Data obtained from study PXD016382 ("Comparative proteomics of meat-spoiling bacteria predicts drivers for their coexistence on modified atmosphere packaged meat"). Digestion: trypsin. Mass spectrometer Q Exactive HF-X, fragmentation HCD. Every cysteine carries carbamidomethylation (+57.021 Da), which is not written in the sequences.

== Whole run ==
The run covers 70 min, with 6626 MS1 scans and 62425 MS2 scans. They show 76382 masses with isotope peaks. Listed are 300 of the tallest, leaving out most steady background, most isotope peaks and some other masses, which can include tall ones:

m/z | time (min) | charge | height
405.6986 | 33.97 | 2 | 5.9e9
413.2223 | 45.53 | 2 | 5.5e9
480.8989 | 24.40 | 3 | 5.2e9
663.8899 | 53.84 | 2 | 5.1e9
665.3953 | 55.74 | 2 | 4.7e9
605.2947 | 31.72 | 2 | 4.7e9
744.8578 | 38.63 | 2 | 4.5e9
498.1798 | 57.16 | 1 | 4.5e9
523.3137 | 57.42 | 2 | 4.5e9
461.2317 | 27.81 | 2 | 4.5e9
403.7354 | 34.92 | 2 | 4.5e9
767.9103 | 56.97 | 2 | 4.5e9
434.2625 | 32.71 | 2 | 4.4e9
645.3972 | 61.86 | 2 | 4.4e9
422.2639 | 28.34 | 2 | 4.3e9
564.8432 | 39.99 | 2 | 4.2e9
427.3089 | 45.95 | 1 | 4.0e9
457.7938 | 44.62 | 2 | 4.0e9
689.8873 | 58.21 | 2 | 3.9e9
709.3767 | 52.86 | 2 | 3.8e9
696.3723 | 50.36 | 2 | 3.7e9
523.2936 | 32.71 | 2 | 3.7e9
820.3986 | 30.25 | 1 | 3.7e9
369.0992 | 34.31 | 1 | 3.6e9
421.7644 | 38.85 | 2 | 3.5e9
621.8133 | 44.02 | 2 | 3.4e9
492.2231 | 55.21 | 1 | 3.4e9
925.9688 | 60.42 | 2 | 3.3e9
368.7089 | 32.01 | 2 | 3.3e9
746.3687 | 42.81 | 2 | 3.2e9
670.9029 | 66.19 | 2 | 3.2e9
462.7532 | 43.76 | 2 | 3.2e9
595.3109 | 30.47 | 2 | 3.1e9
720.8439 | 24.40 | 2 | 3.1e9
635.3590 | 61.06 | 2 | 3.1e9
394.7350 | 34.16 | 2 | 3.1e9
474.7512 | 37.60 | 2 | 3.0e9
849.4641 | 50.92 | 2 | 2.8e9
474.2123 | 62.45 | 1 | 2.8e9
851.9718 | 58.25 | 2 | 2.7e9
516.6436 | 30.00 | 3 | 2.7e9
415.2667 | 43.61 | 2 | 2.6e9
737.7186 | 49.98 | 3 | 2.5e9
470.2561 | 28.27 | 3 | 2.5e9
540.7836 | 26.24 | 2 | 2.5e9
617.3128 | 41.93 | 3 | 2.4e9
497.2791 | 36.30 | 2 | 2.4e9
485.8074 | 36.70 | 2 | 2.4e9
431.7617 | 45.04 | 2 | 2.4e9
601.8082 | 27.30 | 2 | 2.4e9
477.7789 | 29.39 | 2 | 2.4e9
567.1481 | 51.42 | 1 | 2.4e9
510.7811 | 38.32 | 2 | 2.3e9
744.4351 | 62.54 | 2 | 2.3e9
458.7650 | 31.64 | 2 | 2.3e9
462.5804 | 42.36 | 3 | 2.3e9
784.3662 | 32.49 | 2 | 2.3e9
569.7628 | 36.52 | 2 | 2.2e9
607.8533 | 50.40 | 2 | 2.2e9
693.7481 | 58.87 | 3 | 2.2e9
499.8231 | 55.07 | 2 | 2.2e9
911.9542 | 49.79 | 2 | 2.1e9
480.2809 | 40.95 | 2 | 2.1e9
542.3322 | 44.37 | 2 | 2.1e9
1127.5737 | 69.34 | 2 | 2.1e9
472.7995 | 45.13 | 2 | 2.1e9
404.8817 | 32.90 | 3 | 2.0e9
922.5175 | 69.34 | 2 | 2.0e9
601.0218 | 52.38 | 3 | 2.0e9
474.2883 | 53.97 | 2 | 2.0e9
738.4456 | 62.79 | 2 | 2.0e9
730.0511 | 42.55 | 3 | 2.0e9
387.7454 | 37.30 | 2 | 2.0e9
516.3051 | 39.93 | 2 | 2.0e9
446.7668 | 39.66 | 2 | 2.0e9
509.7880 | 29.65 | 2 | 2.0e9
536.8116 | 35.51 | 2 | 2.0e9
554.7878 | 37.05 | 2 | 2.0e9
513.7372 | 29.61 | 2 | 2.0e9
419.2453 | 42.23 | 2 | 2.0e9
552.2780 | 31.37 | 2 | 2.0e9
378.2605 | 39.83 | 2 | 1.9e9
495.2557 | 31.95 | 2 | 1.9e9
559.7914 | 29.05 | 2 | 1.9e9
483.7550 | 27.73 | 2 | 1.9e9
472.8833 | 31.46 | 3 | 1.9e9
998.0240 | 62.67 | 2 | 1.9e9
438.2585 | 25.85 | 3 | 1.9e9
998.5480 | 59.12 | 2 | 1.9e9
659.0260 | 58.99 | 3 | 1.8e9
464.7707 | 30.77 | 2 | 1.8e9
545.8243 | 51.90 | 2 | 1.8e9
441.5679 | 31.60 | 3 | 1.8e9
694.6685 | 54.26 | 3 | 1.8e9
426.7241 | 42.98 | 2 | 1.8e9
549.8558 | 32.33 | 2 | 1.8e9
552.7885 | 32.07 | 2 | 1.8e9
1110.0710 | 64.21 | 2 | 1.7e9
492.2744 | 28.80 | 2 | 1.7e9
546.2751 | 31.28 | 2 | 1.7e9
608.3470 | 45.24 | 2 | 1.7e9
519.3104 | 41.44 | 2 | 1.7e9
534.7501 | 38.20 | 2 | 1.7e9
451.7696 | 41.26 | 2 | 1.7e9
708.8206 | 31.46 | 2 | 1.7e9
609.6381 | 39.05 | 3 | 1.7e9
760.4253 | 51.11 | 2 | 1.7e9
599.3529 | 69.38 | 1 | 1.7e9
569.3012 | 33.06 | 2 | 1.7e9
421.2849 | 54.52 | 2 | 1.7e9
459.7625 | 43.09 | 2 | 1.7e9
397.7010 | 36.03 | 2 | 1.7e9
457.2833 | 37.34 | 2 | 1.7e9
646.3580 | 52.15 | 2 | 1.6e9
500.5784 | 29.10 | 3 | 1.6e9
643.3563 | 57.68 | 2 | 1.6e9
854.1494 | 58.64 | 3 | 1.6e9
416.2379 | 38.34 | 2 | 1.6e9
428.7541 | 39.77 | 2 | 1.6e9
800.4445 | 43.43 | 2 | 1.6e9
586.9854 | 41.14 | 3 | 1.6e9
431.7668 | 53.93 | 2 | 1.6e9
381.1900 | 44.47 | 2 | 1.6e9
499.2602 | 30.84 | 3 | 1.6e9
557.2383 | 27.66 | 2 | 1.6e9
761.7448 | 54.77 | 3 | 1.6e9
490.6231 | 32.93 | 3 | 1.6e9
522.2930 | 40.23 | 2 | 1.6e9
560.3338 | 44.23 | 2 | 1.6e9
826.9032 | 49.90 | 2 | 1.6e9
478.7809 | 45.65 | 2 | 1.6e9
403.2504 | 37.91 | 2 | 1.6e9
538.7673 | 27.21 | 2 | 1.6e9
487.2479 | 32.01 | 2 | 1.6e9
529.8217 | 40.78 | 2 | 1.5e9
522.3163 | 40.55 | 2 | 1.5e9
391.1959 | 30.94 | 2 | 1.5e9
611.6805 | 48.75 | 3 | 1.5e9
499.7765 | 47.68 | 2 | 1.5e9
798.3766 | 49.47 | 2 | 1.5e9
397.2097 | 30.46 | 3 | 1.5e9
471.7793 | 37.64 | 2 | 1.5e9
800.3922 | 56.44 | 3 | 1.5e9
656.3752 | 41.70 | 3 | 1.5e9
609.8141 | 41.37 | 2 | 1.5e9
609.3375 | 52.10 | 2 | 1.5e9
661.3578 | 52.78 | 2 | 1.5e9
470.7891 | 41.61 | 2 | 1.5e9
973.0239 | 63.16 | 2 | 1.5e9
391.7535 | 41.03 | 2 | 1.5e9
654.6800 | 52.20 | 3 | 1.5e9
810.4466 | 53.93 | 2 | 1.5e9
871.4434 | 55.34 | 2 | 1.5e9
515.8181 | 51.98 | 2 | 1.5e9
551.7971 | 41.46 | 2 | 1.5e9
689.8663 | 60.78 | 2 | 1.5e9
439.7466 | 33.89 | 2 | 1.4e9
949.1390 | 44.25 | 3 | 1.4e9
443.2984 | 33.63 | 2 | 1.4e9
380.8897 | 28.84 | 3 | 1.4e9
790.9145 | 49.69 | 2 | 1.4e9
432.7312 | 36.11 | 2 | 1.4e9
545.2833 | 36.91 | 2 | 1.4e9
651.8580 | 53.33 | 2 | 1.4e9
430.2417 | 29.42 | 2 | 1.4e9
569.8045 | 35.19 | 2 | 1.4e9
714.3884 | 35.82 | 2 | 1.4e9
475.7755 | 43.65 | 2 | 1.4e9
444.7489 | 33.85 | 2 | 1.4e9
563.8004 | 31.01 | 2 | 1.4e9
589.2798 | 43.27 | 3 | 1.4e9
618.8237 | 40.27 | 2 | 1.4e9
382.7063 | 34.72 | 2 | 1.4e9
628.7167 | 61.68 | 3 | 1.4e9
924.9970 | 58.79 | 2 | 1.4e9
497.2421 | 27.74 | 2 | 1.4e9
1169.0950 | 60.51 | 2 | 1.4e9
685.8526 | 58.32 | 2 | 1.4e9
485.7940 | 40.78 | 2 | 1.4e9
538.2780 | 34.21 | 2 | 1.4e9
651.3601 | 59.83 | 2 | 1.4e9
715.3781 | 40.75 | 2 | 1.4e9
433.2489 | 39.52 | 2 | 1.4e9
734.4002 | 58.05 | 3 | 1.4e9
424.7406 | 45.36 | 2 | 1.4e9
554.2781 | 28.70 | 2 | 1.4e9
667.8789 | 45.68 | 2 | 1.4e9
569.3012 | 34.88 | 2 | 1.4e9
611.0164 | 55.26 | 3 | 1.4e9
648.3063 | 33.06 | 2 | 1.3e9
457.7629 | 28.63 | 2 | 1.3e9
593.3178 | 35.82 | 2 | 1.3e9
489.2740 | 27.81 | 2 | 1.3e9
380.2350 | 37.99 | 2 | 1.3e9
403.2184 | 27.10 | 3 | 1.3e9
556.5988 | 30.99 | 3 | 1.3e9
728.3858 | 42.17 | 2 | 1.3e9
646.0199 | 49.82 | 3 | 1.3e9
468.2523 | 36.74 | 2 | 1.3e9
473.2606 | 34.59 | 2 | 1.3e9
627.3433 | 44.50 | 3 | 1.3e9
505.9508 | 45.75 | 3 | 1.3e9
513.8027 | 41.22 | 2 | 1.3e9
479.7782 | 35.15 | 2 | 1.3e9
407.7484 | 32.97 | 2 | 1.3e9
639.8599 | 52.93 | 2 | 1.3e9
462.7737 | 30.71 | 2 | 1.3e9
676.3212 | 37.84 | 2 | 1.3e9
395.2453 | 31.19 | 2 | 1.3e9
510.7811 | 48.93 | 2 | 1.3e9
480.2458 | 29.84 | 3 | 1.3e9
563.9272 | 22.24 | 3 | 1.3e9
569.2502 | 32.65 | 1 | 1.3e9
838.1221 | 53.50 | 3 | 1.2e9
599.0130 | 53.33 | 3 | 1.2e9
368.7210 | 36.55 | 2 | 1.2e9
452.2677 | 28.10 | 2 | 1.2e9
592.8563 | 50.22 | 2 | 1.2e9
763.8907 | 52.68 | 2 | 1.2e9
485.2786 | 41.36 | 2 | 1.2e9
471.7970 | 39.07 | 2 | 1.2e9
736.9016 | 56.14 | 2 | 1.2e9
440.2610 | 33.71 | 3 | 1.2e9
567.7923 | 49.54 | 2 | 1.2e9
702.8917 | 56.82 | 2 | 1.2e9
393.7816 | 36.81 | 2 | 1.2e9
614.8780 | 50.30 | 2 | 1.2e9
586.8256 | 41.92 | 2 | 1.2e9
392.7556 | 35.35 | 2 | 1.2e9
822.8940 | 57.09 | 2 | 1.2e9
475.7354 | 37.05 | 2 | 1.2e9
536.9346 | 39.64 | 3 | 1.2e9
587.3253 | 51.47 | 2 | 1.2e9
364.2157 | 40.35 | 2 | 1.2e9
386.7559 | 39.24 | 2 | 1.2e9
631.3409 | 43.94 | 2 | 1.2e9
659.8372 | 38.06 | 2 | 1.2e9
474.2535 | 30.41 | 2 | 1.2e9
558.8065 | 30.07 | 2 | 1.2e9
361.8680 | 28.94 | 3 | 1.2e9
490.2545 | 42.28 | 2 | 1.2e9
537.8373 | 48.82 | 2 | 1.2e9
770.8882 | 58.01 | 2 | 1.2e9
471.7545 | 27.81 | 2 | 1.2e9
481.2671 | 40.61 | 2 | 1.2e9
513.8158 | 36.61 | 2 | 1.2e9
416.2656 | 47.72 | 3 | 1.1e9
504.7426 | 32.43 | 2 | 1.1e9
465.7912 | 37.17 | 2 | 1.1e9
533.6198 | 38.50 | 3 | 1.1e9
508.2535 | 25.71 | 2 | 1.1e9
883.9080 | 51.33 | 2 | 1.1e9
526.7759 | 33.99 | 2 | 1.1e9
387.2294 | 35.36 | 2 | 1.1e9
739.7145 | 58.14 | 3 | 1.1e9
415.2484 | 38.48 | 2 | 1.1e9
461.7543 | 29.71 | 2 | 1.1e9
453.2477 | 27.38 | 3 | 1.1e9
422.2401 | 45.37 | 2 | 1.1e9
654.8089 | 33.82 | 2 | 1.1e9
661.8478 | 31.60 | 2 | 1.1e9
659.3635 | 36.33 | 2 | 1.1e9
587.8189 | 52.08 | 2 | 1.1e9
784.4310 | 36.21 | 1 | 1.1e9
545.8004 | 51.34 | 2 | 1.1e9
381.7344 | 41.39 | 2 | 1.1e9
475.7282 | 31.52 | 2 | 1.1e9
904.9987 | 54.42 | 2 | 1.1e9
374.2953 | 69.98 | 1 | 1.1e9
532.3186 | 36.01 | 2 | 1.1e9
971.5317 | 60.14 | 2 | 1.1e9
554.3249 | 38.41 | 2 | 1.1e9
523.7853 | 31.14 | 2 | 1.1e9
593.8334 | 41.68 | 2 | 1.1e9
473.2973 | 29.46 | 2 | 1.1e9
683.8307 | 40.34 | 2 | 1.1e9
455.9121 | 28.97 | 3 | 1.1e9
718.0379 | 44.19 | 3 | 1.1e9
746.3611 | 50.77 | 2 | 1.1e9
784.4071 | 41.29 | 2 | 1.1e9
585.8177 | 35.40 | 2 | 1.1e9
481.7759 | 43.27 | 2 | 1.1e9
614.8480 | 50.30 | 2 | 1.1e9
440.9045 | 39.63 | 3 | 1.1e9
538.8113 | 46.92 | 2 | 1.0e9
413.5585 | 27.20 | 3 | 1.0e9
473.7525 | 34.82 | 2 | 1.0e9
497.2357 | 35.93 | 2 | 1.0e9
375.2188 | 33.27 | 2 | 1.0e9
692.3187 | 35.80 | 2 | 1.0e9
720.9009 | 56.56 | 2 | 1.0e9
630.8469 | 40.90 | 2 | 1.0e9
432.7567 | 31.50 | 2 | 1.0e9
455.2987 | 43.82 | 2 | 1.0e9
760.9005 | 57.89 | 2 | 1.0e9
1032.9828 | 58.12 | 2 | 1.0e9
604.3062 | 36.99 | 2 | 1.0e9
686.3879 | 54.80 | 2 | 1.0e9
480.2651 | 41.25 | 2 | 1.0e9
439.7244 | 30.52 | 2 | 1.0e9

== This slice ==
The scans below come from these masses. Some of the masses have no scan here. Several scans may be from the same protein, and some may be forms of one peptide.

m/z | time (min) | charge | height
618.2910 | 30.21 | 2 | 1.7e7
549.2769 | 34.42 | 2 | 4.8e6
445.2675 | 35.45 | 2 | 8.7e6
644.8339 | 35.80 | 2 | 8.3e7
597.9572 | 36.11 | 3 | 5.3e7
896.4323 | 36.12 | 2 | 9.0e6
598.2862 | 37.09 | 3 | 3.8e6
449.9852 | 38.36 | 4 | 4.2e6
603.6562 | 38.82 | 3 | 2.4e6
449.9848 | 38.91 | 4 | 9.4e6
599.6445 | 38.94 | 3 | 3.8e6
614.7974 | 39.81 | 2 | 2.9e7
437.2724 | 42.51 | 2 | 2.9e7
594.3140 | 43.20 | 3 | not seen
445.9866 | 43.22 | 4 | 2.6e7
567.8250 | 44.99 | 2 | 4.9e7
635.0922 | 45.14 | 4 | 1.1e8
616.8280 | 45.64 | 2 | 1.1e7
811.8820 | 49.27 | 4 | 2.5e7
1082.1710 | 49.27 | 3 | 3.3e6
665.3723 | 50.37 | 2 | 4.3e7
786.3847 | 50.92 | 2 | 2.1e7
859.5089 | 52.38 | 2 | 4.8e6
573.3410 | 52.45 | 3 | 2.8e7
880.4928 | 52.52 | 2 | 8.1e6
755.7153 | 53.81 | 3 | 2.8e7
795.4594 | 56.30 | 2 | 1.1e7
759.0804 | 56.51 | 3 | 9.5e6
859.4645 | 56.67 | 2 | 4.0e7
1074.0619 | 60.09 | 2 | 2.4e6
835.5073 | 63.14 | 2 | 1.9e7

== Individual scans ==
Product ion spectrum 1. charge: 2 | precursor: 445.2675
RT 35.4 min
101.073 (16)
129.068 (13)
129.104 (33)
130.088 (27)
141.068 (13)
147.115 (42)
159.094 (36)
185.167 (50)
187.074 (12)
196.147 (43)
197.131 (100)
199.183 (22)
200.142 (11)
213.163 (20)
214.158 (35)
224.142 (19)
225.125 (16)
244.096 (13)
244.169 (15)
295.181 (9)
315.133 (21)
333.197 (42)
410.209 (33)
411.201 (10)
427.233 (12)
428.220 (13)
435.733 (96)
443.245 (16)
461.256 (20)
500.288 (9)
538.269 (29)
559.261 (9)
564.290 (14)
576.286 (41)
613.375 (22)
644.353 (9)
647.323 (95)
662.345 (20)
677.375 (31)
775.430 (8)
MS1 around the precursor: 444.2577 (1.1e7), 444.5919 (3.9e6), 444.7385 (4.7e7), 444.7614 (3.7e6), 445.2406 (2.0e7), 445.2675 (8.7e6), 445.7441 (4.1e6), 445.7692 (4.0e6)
Interpretation: IVLGGGVM[+15.9949]K, probable
Peaks accounted for: a(2) at 185.17, y(1) at 147.12, y(7) at 677.38, y(1)-NH3 at 130.09, b(2) at 213.16, y(6) at 564.29

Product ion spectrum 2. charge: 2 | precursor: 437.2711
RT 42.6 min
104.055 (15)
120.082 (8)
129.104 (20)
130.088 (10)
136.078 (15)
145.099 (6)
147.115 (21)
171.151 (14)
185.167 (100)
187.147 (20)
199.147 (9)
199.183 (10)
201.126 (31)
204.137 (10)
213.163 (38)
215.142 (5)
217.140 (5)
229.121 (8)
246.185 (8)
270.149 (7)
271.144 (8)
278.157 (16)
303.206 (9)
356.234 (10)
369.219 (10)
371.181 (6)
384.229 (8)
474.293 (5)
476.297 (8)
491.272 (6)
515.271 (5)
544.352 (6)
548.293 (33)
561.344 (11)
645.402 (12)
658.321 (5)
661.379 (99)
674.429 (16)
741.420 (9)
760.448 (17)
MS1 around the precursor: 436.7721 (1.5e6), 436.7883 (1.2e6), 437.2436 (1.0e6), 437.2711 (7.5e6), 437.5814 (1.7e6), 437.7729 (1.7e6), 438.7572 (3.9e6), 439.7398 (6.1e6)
Relative to scan 1, the neutral mass is about 15.99 Da lighter. Shared peaks include that scan's b(2) and y(1). Shifted by that mass: scan 1's y(6) to 548.29, y(7) to 661.38.
Interpretation: IVLGGGVMK, confident
Peaks accounted for: a(2) at 185.17, y(7) at 661.38, b(2) at 213.16, y(6) at 548.29, y(1) at 147.12, y(1)-H2O at 129.10, y(8) at 760.45, y(2) at 278.16, imm M at 104.06, y(1)-NH3 at 130.09, internal-GGGV at 271.14, y(5) at 491.27

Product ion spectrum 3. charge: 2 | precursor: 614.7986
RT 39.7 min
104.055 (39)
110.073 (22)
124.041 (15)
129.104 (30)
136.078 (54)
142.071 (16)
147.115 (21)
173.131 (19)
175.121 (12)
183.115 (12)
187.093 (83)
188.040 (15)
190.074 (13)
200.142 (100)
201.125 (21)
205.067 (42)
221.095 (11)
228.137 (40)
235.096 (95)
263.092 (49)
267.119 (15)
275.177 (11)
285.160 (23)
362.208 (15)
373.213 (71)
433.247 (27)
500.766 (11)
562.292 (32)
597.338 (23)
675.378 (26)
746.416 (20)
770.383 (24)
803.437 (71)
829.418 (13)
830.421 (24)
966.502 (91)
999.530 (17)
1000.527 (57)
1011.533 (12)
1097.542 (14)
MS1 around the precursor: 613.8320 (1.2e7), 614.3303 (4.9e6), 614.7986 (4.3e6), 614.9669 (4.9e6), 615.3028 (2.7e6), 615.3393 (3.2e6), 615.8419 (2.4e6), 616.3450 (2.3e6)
Interpretation: MMYGAIEAGGTK, confident
Peaks accounted for: a(2) at 235.10, y(10) at 966.50, y(9) at 803.44, imm Y at 136.08, b(2) at 263.09, imm M at 104.06, y(6) at 562.29, y(1)-H2O at 129.10, y(5) at 433.25, y(7) at 675.38, y(1) at 147.12, y(8) at 746.42, y(4) at 362.21, y(11) at 1097.54, internal-YG at 221.10

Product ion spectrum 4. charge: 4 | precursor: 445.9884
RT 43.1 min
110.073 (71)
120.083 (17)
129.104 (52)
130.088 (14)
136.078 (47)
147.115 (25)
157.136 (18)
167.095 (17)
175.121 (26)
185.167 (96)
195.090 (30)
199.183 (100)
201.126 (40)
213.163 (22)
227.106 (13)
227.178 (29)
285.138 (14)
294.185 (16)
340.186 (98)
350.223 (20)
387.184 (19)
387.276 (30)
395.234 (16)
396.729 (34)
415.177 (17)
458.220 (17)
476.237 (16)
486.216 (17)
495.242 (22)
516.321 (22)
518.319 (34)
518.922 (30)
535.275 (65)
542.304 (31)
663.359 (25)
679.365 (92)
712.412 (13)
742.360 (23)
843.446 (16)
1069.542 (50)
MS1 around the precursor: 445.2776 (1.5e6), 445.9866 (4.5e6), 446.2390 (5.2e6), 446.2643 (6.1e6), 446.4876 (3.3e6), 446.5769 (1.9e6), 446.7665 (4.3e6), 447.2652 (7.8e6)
Interpretation: LLAGYGHPEMGHMLVR, confident
Peaks accounted for: a(2) at 199.18, internal-LV-CO at 185.17, imm H at 110.07, y(9)++ at 535.28, y(9) at 1069.54, imm Y at 136.08, y(4) at 518.32, y(14)+++ at 518.92, internal-GH at 195.09, y(3) at 387.28, b(2) at 227.18, y(1) at 175.12, y(13)++ at 742.36, y(13)+++ at 495.24, internal-LV at 213.16, internal-GYGH at 415.18, internal-GH-CO at 167.10, y(12)+++ at 476.24, y(7) at 843.45, internal-PE at 227.11

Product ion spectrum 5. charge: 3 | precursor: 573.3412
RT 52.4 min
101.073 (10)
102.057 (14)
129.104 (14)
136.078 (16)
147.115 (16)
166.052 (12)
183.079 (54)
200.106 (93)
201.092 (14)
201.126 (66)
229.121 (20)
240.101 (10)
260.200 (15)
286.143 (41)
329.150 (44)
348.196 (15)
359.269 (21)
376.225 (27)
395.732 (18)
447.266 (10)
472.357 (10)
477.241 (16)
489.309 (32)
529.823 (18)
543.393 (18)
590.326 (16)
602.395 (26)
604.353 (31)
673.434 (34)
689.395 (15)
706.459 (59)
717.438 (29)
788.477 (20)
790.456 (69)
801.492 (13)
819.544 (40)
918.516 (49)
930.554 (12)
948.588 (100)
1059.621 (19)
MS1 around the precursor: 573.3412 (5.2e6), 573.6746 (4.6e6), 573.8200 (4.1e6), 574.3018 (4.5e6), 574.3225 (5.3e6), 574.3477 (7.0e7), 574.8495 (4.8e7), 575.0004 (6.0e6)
Interpretation: KQAYLLAEQAILGTAK, confident
Peaks accounted for: y(2)-NH3 at 201.13, internal-AEQ at 329.15, y(7) at 673.43, y(5) at 489.31, b(5) at 604.35, b(6) at 717.44, y(4) at 376.23, y(6) at 602.40, b(7) at 788.48, y(1) at 147.12, imm Y at 136.08, internal-AYL at 348.20, imm E at 102.06, y(1)-H2O at 129.10, y(8) at 801.49, imm Q at 101.07

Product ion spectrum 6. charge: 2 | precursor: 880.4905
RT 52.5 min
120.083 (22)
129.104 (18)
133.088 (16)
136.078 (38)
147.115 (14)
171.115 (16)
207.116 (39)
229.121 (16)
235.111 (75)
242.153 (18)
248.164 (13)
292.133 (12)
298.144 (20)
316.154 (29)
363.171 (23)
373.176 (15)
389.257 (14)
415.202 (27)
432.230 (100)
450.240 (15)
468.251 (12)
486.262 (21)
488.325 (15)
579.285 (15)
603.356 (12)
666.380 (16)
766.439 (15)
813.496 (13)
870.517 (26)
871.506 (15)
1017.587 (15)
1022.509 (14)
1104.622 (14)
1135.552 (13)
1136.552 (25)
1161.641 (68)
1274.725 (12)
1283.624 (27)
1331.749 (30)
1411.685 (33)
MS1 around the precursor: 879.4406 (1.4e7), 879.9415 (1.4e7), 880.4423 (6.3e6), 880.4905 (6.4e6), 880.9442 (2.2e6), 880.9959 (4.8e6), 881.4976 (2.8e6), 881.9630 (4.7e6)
Interpretation: LDSIGIGSFGPIDVNKK, probable
Peaks accounted for: internal-SF at 235.11, y(11) at 1161.64, internal-SF-CO at 207.12, y(13) at 1331.75, b(3) at 316.15, y(8) at 870.52, imm F at 120.08, b(5) at 486.26, b(3)-H2O at 298.14, y(1)-H2O at 129.10, y(13)++ at 666.38, internal-IG at 171.12, b(2) at 229.12, y(9) at 1017.59, y(15)++ at 766.44, y(4) at 488.33, internal-DSIG at 373.18, y(3) at 389.26, y(10) at 1104.62, y(1) at 147.12, y(7) at 813.50, internal-GSF at 292.13, b(5)-H2O at 468.25, y(5) at 603.36, y(12) at 1274.73

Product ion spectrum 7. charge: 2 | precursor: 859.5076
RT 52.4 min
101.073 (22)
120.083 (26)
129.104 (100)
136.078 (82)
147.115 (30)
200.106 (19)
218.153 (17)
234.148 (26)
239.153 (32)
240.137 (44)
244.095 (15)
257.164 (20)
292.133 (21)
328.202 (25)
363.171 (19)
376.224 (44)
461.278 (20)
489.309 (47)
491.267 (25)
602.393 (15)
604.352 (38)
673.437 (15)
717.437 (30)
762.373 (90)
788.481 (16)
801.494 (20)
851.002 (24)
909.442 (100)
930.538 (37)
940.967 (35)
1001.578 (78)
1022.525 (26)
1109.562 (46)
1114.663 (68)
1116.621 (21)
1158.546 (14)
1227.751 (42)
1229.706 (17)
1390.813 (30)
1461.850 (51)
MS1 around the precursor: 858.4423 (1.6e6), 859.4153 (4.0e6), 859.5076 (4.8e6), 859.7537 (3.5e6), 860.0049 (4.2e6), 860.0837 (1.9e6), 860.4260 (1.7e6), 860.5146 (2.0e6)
The same neutral mass as scan 5, at another charge and at about the same time. Shared peaks include scan 5's b(6), b(7), y(1), y(4), y(5), y(6), y(7) and y(8).
Interpretation: KQAYLLAEQAILGTAK, confident
Peaks accounted for: y(1)-H2O at 129.10, imm Y at 136.08, y(10) at 1001.58, y(11) at 1114.66, y(14) at 1461.85, y(5) at 489.31, b(2)-NH3 at 240.14, y(4) at 376.22, y(12) at 1227.75, b(5) at 604.35, y(9) at 930.54, b(2)-H2O at 239.15, b(6) at 717.44, y(13) at 1390.81, y(1) at 147.12, b(3) at 328.20, b(4) at 491.27, precursor-NH3++ at 851.00, imm Q at 101.07, b(10) at 1116.62, b(2) at 257.16, y(8) at 801.49, internal-QAY at 363.17, internal-QA at 200.11, b(11) at 1229.71, y(2) at 218.15, b(7) at 788.48, y(7) at 673.44, y(6) at 602.39

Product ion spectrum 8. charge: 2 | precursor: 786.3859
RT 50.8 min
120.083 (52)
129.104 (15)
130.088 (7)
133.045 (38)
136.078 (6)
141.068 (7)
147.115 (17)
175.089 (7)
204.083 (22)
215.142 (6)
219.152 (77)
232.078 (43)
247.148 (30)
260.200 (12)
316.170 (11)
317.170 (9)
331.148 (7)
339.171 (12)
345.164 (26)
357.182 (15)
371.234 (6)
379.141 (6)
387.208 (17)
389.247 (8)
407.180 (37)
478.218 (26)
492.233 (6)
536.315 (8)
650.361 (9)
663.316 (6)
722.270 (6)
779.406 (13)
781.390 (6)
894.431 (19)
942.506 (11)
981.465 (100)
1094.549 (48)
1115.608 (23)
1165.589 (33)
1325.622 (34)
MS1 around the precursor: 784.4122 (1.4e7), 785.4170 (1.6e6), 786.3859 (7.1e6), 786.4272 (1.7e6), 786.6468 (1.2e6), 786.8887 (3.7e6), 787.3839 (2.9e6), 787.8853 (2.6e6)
Interpretation: FVCAISDENFEIK, confident
Peaks accounted for: y(8) at 981.47, a(2) at 219.15, imm F at 120.08, y(9) at 1094.55, internal-CA at 232.08, imm C(cam) at 133.05, b(3) at 407.18, y(11) at 1325.62, y(10) at 1165.59, b(2) at 247.15, internal-CAI at 345.16, b(4) at 478.22, internal-CA-CO at 204.08, y(7) at 894.43, y(1) at 147.12, y(1)-H2O at 129.10, y(6) at 779.41, y(2) at 260.20, y(5) at 650.36, y(3) at 389.25, y(4) at 536.32, internal-VCA at 331.15, y(1)-NH3 at 130.09, y(3)-H2O at 371.23, y(11)++ at 663.32

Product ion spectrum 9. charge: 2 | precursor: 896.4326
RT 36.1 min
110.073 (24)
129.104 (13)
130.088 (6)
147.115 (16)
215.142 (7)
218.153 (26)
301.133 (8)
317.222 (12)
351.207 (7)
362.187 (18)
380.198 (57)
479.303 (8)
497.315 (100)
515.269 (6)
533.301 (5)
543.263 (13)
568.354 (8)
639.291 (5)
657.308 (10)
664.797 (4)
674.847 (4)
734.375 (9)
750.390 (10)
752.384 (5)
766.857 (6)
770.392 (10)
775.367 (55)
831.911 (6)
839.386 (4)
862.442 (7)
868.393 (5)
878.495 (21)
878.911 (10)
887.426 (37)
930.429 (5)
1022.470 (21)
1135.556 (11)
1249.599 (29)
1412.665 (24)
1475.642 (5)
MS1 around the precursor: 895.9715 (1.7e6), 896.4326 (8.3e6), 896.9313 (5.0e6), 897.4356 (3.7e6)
Interpretation: ELHYNLCQSNSEVAK, confident
Peaks accounted for: b(3) at 380.20, y(13)++ at 775.37, precursor-H2O++ at 887.43, y(11) at 1249.60, y(2) at 218.15, imm H at 110.07, y(12) at 1412.67, y(9) at 1022.47, b(3)-H2O at 362.19, y(1) at 147.12, y(1)-H2O at 129.10, b(4) at 543.26, y(3) at 317.22, y(10) at 1135.56, b(5) at 657.31, b(6) at 770.39, y(7) at 734.38, internal-HY at 301.13, a(2) at 215.14, y(8) at 862.44, y(14)++ at 831.91, a(4) at 515.27, y(13)-NH3++ at 766.86, y(1)-NH3 at 130.09, y(5) at 533.30, b(12) at 1475.64, b(5)-H2O at 639.29, b(7) at 930.43, b(6)-H2O at 752.38, b(11)-H2O++ at 664.80

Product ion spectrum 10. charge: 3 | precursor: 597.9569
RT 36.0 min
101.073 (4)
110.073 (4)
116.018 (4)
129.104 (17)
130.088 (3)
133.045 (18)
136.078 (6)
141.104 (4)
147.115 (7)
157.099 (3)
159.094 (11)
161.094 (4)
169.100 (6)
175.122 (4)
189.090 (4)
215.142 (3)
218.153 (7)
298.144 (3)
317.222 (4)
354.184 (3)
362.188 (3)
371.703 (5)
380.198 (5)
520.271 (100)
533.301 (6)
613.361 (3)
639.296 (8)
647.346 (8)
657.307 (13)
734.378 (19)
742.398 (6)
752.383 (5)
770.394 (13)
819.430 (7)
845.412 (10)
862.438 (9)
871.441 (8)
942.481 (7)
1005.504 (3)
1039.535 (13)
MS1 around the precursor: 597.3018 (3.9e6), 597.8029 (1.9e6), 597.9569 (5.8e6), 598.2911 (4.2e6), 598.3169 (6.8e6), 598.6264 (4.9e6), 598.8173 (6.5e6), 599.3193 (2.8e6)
The same neutral mass as scan 9, in a different charge state and at about the same time. The peaks in common include that scan's b(5), b(6), y(1), y(2), y(3), y(5), y(7) and y(8).
Interpretation: ELHYNLCQSNSEVAK, confident
Peaks accounted for: y(7) at 734.38, imm C(cam) at 133.05, y(1)-H2O at 129.10, b(6) at 770.39, b(5) at 657.31, y(8)-NH3 at 845.41, y(8) at 862.44, b(5)-H2O at 639.30, y(6) at 647.35, y(1) at 147.12, y(2) at 218.15, y(5) at 533.30, imm Y at 136.08, b(3) at 380.20, b(6)-H2O at 752.38, imm Q at 101.07, y(3) at 317.22, imm H at 110.07, a(2) at 215.14, b(3)-H2O at 362.19, y(1)-NH3 at 130.09
Looks chimeric with: GVPAEEFYKR/2 at m/z 598.32, with b(2) at 157.10, y(1) at 175.12, y(5) at 742.40, y(6) at 871.44, y(7) at 942.48, y(8) at 1039.54

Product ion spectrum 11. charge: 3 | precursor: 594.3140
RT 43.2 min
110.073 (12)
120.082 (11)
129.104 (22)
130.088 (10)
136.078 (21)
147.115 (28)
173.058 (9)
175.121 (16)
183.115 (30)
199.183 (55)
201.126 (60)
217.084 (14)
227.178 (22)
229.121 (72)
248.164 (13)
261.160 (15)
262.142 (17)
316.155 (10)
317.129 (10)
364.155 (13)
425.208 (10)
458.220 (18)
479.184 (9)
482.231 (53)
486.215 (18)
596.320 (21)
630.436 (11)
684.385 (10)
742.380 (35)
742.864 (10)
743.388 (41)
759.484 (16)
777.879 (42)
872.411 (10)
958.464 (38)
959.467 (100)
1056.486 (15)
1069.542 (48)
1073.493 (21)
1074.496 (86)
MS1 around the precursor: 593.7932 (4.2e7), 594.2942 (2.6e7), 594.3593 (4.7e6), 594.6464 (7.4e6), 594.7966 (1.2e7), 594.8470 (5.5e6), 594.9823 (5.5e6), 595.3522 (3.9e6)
The same neutral mass as scan 4, in a different charge state and at about the same time. Recurring here: scan 4's b(2), y(1) and y(9).
Interpretation: LLAGYGHPEMGHMLVR, possible
Peaks accounted for: a(2) at 199.18, y(9) at 1069.54, y(14)++ at 777.88, b(2) at 227.18, imm Y at 136.08, y(1) at 175.12, imm H at 110.07

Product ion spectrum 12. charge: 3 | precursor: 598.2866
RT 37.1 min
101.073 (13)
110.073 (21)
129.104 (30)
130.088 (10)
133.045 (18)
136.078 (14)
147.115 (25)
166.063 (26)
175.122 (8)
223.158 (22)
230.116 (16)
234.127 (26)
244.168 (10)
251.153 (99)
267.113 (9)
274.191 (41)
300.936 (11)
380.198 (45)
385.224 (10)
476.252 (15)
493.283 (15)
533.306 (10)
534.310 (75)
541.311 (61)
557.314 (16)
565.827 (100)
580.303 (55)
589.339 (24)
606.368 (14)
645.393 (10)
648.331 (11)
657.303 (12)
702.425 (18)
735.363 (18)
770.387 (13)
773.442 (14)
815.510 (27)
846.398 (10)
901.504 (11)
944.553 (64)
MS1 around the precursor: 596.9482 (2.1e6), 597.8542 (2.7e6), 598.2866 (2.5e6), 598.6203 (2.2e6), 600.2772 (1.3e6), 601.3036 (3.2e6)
Relative to scan 9, this peptide measures about 0.99 Da heavier. The peaks in common include scan 9's b(3), b(5), b(6), y(1) and y(5). Shifted by that mass: that scan's y(7) to 735.36.
Interpretation: ELHYNLCQSN[+0.9840]SEVAK, probable
Peaks accounted for: b(3) at 380.20, y(1)-H2O at 129.10, y(1) at 147.12, imm H at 110.07, imm C(cam) at 133.05, y(7) at 735.36, imm Y at 136.08, imm Q at 101.07, b(6) at 770.39, b(5) at 657.30, y(6) at 648.33, y(8)-NH3 at 846.40, y(1)-NH3 at 130.09, y(5) at 533.31

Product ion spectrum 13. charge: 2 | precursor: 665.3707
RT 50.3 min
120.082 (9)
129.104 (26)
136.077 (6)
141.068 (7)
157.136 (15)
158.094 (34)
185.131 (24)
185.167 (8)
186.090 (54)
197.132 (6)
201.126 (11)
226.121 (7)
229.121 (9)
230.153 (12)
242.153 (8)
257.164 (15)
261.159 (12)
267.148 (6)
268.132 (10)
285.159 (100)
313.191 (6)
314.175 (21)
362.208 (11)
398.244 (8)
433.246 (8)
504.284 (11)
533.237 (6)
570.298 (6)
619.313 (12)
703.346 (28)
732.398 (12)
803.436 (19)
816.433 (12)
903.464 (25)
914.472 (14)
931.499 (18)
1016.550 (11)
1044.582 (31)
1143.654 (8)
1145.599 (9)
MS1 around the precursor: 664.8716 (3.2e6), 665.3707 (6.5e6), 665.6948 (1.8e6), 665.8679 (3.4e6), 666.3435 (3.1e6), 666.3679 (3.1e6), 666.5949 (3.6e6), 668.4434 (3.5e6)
Interpretation: NAVIQAIDAATKN via the M+1 peak, confident
Peaks accounted for: b(3) at 285.16, b(2) at 186.09, a(2) at 158.09, y(10) at 1044.58, internal-AI at 185.13, y(8) at 803.44, y(9) at 931.50, internal-AI-CO at 157.14, a(3) at 257.16, y(9)-NH3 at 914.47, y(6) at 619.31, internal-TK at 230.15, y(7) at 732.40, y(2) at 261.16, y(5) at 504.28, y(3) at 362.21, internal-ID-CO at 201.13, b(3)-NH3 at 268.13, internal-ID at 229.12, y(4) at 433.25, internal-IQ at 242.15, y(11) at 1143.65, b(4) at 398.24, internal-IQA at 313.19, b(3)-H2O at 267.15

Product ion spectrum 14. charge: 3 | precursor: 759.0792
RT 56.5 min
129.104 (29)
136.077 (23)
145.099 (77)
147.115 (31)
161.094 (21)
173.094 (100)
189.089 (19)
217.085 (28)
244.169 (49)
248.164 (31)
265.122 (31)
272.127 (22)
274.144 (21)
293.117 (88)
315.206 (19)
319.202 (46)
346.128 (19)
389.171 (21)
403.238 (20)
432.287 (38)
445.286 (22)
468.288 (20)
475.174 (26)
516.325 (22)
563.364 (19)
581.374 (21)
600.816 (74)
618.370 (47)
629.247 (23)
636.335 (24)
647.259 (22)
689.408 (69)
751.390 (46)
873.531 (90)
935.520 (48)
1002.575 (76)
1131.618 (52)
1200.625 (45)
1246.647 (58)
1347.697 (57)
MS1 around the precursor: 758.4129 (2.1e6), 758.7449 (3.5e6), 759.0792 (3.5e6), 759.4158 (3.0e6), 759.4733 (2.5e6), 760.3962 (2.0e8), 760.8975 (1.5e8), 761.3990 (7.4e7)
Interpretation: YEIPVGWTTDVNAAALGELKK, possible
Peaks accounted for: b(2) at 293.12, y(18)++ at 935.52, a(2) at 265.12, y(1) at 147.12, imm Y at 136.08

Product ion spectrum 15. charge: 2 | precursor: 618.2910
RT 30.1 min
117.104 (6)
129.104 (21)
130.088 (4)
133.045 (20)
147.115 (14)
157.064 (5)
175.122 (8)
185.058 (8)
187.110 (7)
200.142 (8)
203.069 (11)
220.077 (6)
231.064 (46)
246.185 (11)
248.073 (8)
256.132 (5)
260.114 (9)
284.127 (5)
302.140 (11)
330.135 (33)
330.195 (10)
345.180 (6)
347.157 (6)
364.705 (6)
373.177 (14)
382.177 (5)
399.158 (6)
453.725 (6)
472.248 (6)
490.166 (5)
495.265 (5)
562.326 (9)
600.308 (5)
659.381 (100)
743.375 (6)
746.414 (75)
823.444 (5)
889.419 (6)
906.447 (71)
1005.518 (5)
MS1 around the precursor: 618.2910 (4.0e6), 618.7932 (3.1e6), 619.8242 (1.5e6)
Interpretation: DDVCSPGGSTIK, confident
Peaks accounted for: y(7) at 659.38, y(8) at 746.41, y(9) at 906.45, b(2) at 231.06, b(3) at 330.14, y(1)-H2O at 129.10, imm C(cam) at 133.05, y(1) at 147.12, a(2) at 203.07, a(3) at 302.14, y(7)++ at 330.20, y(6) at 562.33, internal-CS at 248.07, y(9)-NH3 at 889.42, internal-CS-CO at 220.08, y(8)-H2O++ at 364.71, y(9)++ at 453.73, b(4) at 490.17, y(10) at 1005.52, y(1)-NH3 at 130.09

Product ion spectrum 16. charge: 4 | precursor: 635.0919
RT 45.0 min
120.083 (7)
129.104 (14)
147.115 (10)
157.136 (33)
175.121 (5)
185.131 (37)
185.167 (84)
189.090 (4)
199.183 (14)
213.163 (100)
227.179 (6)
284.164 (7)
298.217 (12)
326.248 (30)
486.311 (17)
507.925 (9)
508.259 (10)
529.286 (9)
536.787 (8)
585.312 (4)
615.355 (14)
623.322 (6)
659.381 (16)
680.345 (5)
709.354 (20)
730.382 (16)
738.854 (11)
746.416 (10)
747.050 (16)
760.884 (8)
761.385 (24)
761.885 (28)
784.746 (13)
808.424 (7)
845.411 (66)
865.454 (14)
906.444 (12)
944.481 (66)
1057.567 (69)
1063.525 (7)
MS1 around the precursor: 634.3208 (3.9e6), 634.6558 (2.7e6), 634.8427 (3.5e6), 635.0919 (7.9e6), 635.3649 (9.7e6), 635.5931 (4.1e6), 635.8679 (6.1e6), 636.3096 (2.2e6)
Interpretation: LALLSGDHPGIVKDDVCSPGGSTIK via the M+1 peak, probable
Peaks accounted for: b(2) at 185.13, a(2) at 157.14, y(21)+++ at 709.35, y(22)+++ at 747.05, y(7) at 659.38, y(1)-H2O at 129.10, y(17)++ at 865.45, y(23)+++ at 784.75, b(3) at 298.22, y(9) at 906.44, y(1) at 147.12, y(8) at 746.42, y(21)++ at 1063.53, y(24)+++ at 808.42, y(20)+++ at 680.35

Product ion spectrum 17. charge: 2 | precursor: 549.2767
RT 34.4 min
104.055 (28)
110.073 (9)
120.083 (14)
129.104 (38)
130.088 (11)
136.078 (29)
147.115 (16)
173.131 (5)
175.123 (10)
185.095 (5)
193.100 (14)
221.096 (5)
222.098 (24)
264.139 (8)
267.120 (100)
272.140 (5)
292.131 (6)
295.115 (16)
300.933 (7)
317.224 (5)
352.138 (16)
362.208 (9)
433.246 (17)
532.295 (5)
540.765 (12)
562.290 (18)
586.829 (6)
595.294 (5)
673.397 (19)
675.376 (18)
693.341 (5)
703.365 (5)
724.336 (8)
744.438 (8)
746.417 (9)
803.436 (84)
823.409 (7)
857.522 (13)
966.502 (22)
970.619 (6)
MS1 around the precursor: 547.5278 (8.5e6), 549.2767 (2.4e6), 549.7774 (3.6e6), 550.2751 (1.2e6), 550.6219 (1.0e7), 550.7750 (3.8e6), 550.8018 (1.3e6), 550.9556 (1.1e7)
Compared with scan 3, this peptide measures about 131.04 Da lighter. Shared peaks include that scan's y(1), y(4), y(5), y(6), y(7), y(8), y(9) and y(10).
Interpretation: MYGAIEAGGTK, confident
Peaks accounted for: a(2) at 267.12, y(9) at 803.44, y(1)-H2O at 129.10, imm Y at 136.08, imm M at 104.06, y(10) at 966.50, y(6) at 562.29, y(7) at 675.38, y(5) at 433.25, b(2) at 295.12, y(1) at 147.12, b(3) at 352.14, internal-YG-CO at 193.10, precursor-NH3++ at 540.77, y(1)-NH3 at 130.09, y(8) at 746.42, y(4) at 362.21, internal-YGA at 292.13, internal-YG at 221.10

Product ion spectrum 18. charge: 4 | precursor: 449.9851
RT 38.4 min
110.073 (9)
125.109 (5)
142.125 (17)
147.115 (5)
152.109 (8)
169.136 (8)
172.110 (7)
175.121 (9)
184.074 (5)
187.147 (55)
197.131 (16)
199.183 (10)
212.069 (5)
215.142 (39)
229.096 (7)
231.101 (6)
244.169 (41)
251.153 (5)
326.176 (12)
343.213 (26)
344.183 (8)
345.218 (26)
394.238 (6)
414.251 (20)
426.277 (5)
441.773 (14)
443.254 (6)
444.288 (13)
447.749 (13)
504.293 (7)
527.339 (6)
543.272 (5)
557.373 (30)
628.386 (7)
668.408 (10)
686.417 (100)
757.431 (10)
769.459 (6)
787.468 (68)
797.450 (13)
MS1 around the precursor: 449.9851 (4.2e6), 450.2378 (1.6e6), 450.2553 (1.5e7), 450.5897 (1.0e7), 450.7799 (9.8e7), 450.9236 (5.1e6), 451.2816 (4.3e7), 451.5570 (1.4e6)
Interpretation: LLAGYGHPEM[+15.9949]GHMLVR, unlikely; or LLAGYGHPEMGHM[+15.9949]LVR, unlikely
These differ only in where the modification sits.
Peaks accounted for (top candidate): a(2) at 199.18, imm H at 110.07, y(1) at 175.12, y(9)++ at 543.27

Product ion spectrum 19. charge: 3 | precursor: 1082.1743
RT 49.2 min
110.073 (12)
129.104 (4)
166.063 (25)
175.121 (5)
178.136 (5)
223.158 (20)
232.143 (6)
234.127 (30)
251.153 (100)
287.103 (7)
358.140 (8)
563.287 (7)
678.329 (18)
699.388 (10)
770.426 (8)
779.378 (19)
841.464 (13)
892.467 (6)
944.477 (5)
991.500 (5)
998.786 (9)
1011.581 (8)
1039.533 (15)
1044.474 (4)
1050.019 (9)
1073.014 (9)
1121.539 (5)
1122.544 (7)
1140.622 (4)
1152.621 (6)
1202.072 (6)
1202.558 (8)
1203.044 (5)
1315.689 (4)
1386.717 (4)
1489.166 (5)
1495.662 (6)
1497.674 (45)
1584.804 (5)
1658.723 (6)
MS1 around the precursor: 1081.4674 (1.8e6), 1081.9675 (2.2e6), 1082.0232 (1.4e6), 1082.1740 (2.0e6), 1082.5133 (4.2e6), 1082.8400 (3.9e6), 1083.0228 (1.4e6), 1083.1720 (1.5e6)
Interpretation: LHPDESYGGFCPYHGNCLEGIAAGPAIEGR, probable
Peaks accounted for: b(2) at 251.15, y(28)++ at 1497.67, a(2) at 223.16, y(9) at 841.46, imm H at 110.07, y(7) at 699.39, y(28)+++ at 998.79, y(11) at 1011.58, y(8) at 770.43, y(23)++ at 1202.07, y(2) at 232.14, y(1) at 175.12, y(19)++ at 991.50, y(28)-NH3++ at 1489.17, y(16) at 1584.80, y(29)+++ at 1044.47, y(12) at 1140.62
Looks chimeric with: DGNAFYDEEGEMQLSETAR/2 at m/z 1081.47, with b(3) at 287.10, b(4) at 358.14, y(5) at 563.29, y(10) at 1121.54

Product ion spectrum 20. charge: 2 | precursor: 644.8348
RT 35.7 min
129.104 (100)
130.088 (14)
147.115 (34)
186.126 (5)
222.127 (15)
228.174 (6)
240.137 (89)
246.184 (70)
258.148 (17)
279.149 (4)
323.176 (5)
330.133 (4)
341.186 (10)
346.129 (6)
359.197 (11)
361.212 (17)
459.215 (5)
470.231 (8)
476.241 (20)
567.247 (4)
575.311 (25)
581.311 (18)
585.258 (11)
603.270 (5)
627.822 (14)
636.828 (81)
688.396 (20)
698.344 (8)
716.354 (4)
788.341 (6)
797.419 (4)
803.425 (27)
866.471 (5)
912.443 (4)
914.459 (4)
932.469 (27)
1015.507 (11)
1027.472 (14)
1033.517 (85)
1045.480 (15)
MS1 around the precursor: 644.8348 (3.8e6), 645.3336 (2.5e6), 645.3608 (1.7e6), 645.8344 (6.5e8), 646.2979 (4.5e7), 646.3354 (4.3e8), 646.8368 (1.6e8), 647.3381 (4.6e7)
Interpretation: SATYGYVTTTPK, probable
Peaks accounted for: y(1) at 147.12, b(10) at 1045.48, b(10)-H2O at 1027.47, y(1)-NH3 at 130.09, y(8) at 866.47

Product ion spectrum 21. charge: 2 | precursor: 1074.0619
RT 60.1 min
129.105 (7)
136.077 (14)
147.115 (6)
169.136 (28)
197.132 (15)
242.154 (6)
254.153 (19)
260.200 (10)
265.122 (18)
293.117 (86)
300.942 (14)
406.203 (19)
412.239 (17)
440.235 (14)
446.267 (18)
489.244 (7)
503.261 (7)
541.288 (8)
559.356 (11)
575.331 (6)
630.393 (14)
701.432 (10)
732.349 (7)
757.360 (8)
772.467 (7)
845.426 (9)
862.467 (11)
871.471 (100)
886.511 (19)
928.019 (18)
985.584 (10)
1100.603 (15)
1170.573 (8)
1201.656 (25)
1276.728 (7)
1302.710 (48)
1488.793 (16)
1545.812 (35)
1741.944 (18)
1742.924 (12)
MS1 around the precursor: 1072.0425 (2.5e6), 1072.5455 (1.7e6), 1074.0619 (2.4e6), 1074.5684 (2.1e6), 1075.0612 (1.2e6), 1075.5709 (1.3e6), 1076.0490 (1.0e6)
Interpretation: YEIPVGWTTDVNAAALGELK, probable
Peaks accounted for: y(17)++ at 871.47, b(2) at 293.12, y(13) at 1302.71, y(15) at 1545.81, internal-PV-CO at 169.14, y(12) at 1201.66, internal-PVG at 254.15, b(3) at 406.20, y(9) at 886.51, y(17) at 1741.94, a(2) at 265.12, y(18)++ at 928.02, y(4) at 446.27, y(14) at 1488.79, internal-PV at 197.13, y(11) at 1100.60, internal-PVGW at 440.24, imm Y at 136.08, y(6) at 630.39, y(5) at 559.36, y(17)-H2O++ at 862.47, y(10) at 985.58, y(2) at 260.20, y(7) at 701.43, b(7) at 845.43, internal-PVGWT at 541.29, y(1)-H2O at 129.11, b(4) at 503.26, y(8) at 772.47, y(1) at 147.12, internal-ALG at 242.15

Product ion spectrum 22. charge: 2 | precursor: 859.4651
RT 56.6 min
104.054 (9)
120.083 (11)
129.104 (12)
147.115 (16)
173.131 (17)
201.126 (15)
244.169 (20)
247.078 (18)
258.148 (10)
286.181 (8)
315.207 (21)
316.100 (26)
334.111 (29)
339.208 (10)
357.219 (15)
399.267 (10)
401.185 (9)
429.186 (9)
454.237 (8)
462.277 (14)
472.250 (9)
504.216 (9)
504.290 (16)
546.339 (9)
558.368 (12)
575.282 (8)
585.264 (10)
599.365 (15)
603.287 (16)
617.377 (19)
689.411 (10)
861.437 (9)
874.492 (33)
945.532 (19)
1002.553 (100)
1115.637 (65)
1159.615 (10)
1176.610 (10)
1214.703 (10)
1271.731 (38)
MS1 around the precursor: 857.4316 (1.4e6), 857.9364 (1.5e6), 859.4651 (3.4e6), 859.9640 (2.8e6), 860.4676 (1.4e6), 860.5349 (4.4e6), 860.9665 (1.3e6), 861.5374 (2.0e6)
Interpretation: MDSIGVIGAGQMGGALLK, confident
Peaks accounted for: y(11) at 1002.55, y(12) at 1115.64, y(14) at 1271.73, y(9) at 874.49, b(3) at 334.11, b(3)-H2O at 316.10, y(10) at 945.53, b(2) at 247.08, internal-SI-CO at 173.13, b(6) at 603.29, y(1) at 147.12, internal-SI at 201.13, internal-SIGV at 357.22, y(6) at 558.37, y(1)-H2O at 129.10, internal-SIG at 258.15, y(13) at 1214.70, y(7) at 689.41, b(5) at 504.22, imm M at 104.05, b(4)-H2O at 429.19

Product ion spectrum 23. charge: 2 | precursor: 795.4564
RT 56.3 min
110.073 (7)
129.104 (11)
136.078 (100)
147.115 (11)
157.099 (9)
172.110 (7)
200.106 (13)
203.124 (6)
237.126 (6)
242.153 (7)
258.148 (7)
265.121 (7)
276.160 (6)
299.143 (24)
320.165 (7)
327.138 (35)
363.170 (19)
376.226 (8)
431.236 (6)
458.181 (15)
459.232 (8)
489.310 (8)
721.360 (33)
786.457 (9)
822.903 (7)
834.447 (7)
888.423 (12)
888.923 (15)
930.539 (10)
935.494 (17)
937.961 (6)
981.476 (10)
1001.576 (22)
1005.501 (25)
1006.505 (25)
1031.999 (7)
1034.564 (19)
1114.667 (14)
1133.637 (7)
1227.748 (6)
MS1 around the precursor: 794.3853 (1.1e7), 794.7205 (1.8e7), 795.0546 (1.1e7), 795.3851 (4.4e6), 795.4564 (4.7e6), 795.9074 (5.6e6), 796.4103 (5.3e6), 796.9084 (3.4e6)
Compared with scan 7, the neutral mass is about 128.10 Da lighter. Shared peaks include scan 7's y(1), y(4), y(5), y(9), y(10), y(11) and y(12). Moved by the same mass: scan 7's b(3) to 200.11 (b(2) here), b(4) to 363.17 (b(3) here).
Interpretation: QAYLLAEQAILGTAK, confident
Peaks accounted for: imm Y at 136.08, y(10) at 1001.58, b(3) at 363.17, y(11) at 1114.67, b(2) at 200.11, y(1) at 147.12, y(1)-H2O at 129.10, y(9) at 930.54, precursor-H2O++ at 786.46, b(4)-NH3 at 459.23, y(4) at 376.23, y(5) at 489.31, a(2) at 172.11, y(12) at 1227.75
Looks chimeric with: YYMVVTLPENFSK/2 at m/z 795.91, with b(2) at 327.14, b(3) at 458.18, y(6) at 721.36, y(7) at 834.45, y(8) at 935.49, y(9) at 1034.56, y(10) at 1133.64

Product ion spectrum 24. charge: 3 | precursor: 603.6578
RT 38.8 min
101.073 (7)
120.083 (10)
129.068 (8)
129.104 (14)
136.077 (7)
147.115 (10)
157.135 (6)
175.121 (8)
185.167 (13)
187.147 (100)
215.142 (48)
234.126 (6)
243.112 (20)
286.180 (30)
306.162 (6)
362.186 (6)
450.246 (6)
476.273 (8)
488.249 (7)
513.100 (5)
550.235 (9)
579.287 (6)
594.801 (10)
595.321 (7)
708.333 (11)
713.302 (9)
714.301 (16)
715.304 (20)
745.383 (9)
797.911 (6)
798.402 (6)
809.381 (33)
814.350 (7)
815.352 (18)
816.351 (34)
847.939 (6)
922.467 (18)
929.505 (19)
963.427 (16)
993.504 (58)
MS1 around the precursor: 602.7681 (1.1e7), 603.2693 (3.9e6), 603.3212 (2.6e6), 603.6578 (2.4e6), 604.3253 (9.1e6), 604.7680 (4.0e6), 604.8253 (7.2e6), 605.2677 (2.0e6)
Interpretation: ITESTNSLENLTTEKK via the M+1 peak, unlikely
Peaks accounted for: a(2) at 187.15, b(2) at 215.14, y(1) at 147.12, y(15)++ at 847.94

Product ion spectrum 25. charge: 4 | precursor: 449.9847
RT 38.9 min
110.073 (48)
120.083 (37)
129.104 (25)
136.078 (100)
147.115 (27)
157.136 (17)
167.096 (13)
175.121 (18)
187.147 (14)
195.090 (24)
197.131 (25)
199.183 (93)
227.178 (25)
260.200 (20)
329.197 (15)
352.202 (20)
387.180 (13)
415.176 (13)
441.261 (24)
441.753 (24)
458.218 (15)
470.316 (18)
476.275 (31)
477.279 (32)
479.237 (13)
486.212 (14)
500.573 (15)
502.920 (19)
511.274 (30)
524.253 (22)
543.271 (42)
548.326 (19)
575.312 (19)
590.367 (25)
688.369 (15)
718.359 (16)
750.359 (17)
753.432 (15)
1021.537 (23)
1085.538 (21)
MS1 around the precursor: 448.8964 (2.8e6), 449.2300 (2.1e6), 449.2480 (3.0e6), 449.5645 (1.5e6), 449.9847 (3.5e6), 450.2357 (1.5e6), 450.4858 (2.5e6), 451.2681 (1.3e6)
Relative to scan 4, the neutral mass is about 15.99 Da heavier. Recurring here: that scan's b(2) and y(1). Moved by the same mass, divided by the ion's charge: scan 4's y(9) to 1085.54, y(9)++ to 543.27, y(13)++ to 750.36, y(13)+++ to 500.57, y(14)+++ to 524.25.
Interpretation: LLAGYGHPEM[+15.9949]GHMLVR, possible; or LLAGYGHPEMGHM[+15.9949]LVR, unlikely
These differ only in where the modification sits.
Peaks accounted for (top candidate): imm Y at 136.08, a(2) at 199.18, imm H at 110.07, y(9)++ at 543.27, y(9)-CH4SO++ at 511.27, b(2) at 227.18, internal-GH at 195.09, y(9)-CH4SO at 1021.54, y(14)+++ at 524.25, y(9) at 1085.54, y(1) at 175.12, y(13)++ at 750.36, y(13)-CH4SO++ at 718.36, y(13)+++ at 500.57, internal-GH-CO at 167.10, internal-GYGH at 415.18

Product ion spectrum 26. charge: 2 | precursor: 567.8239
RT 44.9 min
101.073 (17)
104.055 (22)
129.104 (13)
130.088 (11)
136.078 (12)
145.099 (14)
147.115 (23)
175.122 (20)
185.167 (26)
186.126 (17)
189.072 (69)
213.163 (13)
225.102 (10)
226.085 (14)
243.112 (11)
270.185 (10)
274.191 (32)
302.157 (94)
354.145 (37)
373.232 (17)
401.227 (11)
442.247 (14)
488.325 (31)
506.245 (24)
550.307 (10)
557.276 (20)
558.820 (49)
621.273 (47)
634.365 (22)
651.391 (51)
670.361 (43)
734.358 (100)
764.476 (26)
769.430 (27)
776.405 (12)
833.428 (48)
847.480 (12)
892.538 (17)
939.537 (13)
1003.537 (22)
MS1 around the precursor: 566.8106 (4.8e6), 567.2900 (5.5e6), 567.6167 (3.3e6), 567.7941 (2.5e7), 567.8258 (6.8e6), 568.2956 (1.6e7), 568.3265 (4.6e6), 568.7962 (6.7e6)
Interpretation: QNQLYTLVR, confident
Peaks accounted for: y(5) at 651.39, precursor-H2O++ at 558.82, b(3)-NH3 at 354.15, y(2) at 274.19, y(4) at 488.33, y(6) at 764.48, y(5)-NH3 at 634.37, y(1) at 175.12, a(1) at 101.07, y(7) at 892.54, b(2)-NH3 at 226.09, imm Y at 136.08, b(2) at 243.11, b(2)-H2O at 225.10

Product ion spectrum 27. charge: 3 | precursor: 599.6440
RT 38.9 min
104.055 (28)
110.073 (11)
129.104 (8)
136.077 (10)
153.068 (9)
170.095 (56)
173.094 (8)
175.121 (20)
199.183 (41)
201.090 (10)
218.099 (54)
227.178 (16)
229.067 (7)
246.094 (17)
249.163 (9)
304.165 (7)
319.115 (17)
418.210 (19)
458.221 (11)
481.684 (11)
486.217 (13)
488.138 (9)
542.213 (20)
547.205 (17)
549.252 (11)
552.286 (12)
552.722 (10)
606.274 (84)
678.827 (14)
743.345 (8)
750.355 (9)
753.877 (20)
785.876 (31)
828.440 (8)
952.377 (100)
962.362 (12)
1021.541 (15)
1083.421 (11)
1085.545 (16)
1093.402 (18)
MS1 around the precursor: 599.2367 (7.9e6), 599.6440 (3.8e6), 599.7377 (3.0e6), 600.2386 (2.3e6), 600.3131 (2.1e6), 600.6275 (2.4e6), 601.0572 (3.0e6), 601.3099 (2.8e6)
Interpretation: LLAGYGHPEM[+15.9949]GHMLVR, possible; or LLAGYGHPEMGHM[+15.9949]LVR, unlikely
These differ only in where the modification sits.
Peaks accounted for (top candidate): a(2) at 199.18, y(14)++ at 785.88, imm M at 104.06, y(1) at 175.12, b(2) at 227.18, y(8)-NH3++ at 486.22, imm H at 110.07, imm Y at 136.08, y(13)++ at 750.36

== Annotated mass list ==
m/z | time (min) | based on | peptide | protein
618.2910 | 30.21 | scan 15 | DDVCSPGGSTIK | proC
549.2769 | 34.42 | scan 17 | MYGAIEAGGTK | Fructokinase (A0AAW9K0W6)
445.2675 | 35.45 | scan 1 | IVLGGGVM[+15.9949]K | Fructokinase (A0AAW9K0W6)
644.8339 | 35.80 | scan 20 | SATYGYVTTTPK | Fructokinase (A0AAW9K0W6)
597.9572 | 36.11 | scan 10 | ELHYNLCQSNSEVAK | proC
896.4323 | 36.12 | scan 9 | ELHYNLCQSNSEVAK | proC
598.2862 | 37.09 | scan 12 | ELHYNLCQSN[+0.9840]SEVAK | proC
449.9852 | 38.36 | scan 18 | LLAGYGHPEM[+15.9949]GHMLVR (only a guess) | Fructokinase (A0AAW9K0W6), if the peptide is right
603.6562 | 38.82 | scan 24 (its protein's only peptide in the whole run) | ITESTNSLENLTTEKK via the M+1 peak (only a guess) | Peptidoglycan DD-metalloendopeptidase family protein (A0AAW9JS16), if the peptide is right (rests on one peptide)
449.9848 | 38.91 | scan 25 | LLAGYGHPEM[+15.9949]GHMLVR (site uncertain) | Fructokinase (A0AAW9K0W6)
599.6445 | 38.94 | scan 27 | LLAGYGHPEM[+15.9949]GHMLVR (only a guess) | Fructokinase (A0AAW9K0W6), if the peptide is right
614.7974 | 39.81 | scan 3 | MMYGAIEAGGTK | Fructokinase (A0AAW9K0W6)
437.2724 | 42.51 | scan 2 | IVLGGGVMK | Fructokinase (A0AAW9K0W6)
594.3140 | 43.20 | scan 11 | LLAGYGHPEMGHMLVR (uncertain) | Fructokinase (A0AAW9K0W6), if the peptide is right
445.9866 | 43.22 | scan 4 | LLAGYGHPEMGHMLVR | Fructokinase (A0AAW9K0W6)
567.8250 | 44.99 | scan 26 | QNQLYTLVR | Fructokinase (A0AAW9K0W6)
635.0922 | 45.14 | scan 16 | LALLSGDHPGIVKDDVCSPGGSTIK via the M+1 peak | proC
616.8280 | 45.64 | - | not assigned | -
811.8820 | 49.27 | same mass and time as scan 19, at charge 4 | LHPDESYGGFCPYHGNCLEGIAAGPAIEGR | Fructokinase (A0AAW9K0W6)
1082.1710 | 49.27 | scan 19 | LHPDESYGGFCPYHGNCLEGIAAGPAIEGR | Fructokinase (A0AAW9K0W6)
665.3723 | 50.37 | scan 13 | NAVIQAIDAATKN via the M+1 peak | proC
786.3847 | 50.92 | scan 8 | FVCAISDENFEIK | Fructokinase (A0AAW9K0W6)
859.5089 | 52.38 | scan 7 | KQAYLLAEQAILGTAK | proC
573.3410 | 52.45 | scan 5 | KQAYLLAEQAILGTAK | proC
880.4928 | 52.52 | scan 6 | LDSIGIGSFGPIDVNKK | Fructokinase (A0AAW9K0W6)
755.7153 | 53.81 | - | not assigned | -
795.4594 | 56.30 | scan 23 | QAYLLAEQAILGTAK | proC
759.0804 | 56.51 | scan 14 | YEIPVGWTTDVNAAALGELKK (uncertain) | Fructokinase (A0AAW9K0W6), if the peptide is right
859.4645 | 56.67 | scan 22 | MDSIGVIGAGQMGGALLK | proC
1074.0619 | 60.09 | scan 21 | YEIPVGWTTDVNAAALGELK | Fructokinase (A0AAW9K0W6)
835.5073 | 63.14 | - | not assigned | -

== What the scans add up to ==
- Scans 1, 2, 3, 4, 6, 8, 17, 19, 20, 21, 25 and 26: 10 peptides of Fructokinase (RAK27_00030, A0AAW9K0W6). These scans cover residues 1-25, 51-79, 95-114, 143-188 and 226-243 of its 287 residues. Scans 11, 14, 18 and 27 may belong here too.
- Scans 5, 7, 9, 10, 12, 13, 15, 16, 22 and 23: 7 peptides of Pyrroline-5-carboxylate reductase (proC, A0AAW9JUV1). These scans cover residues 7-24, 53-67, 203-243 and 255-267 of its 267 residues.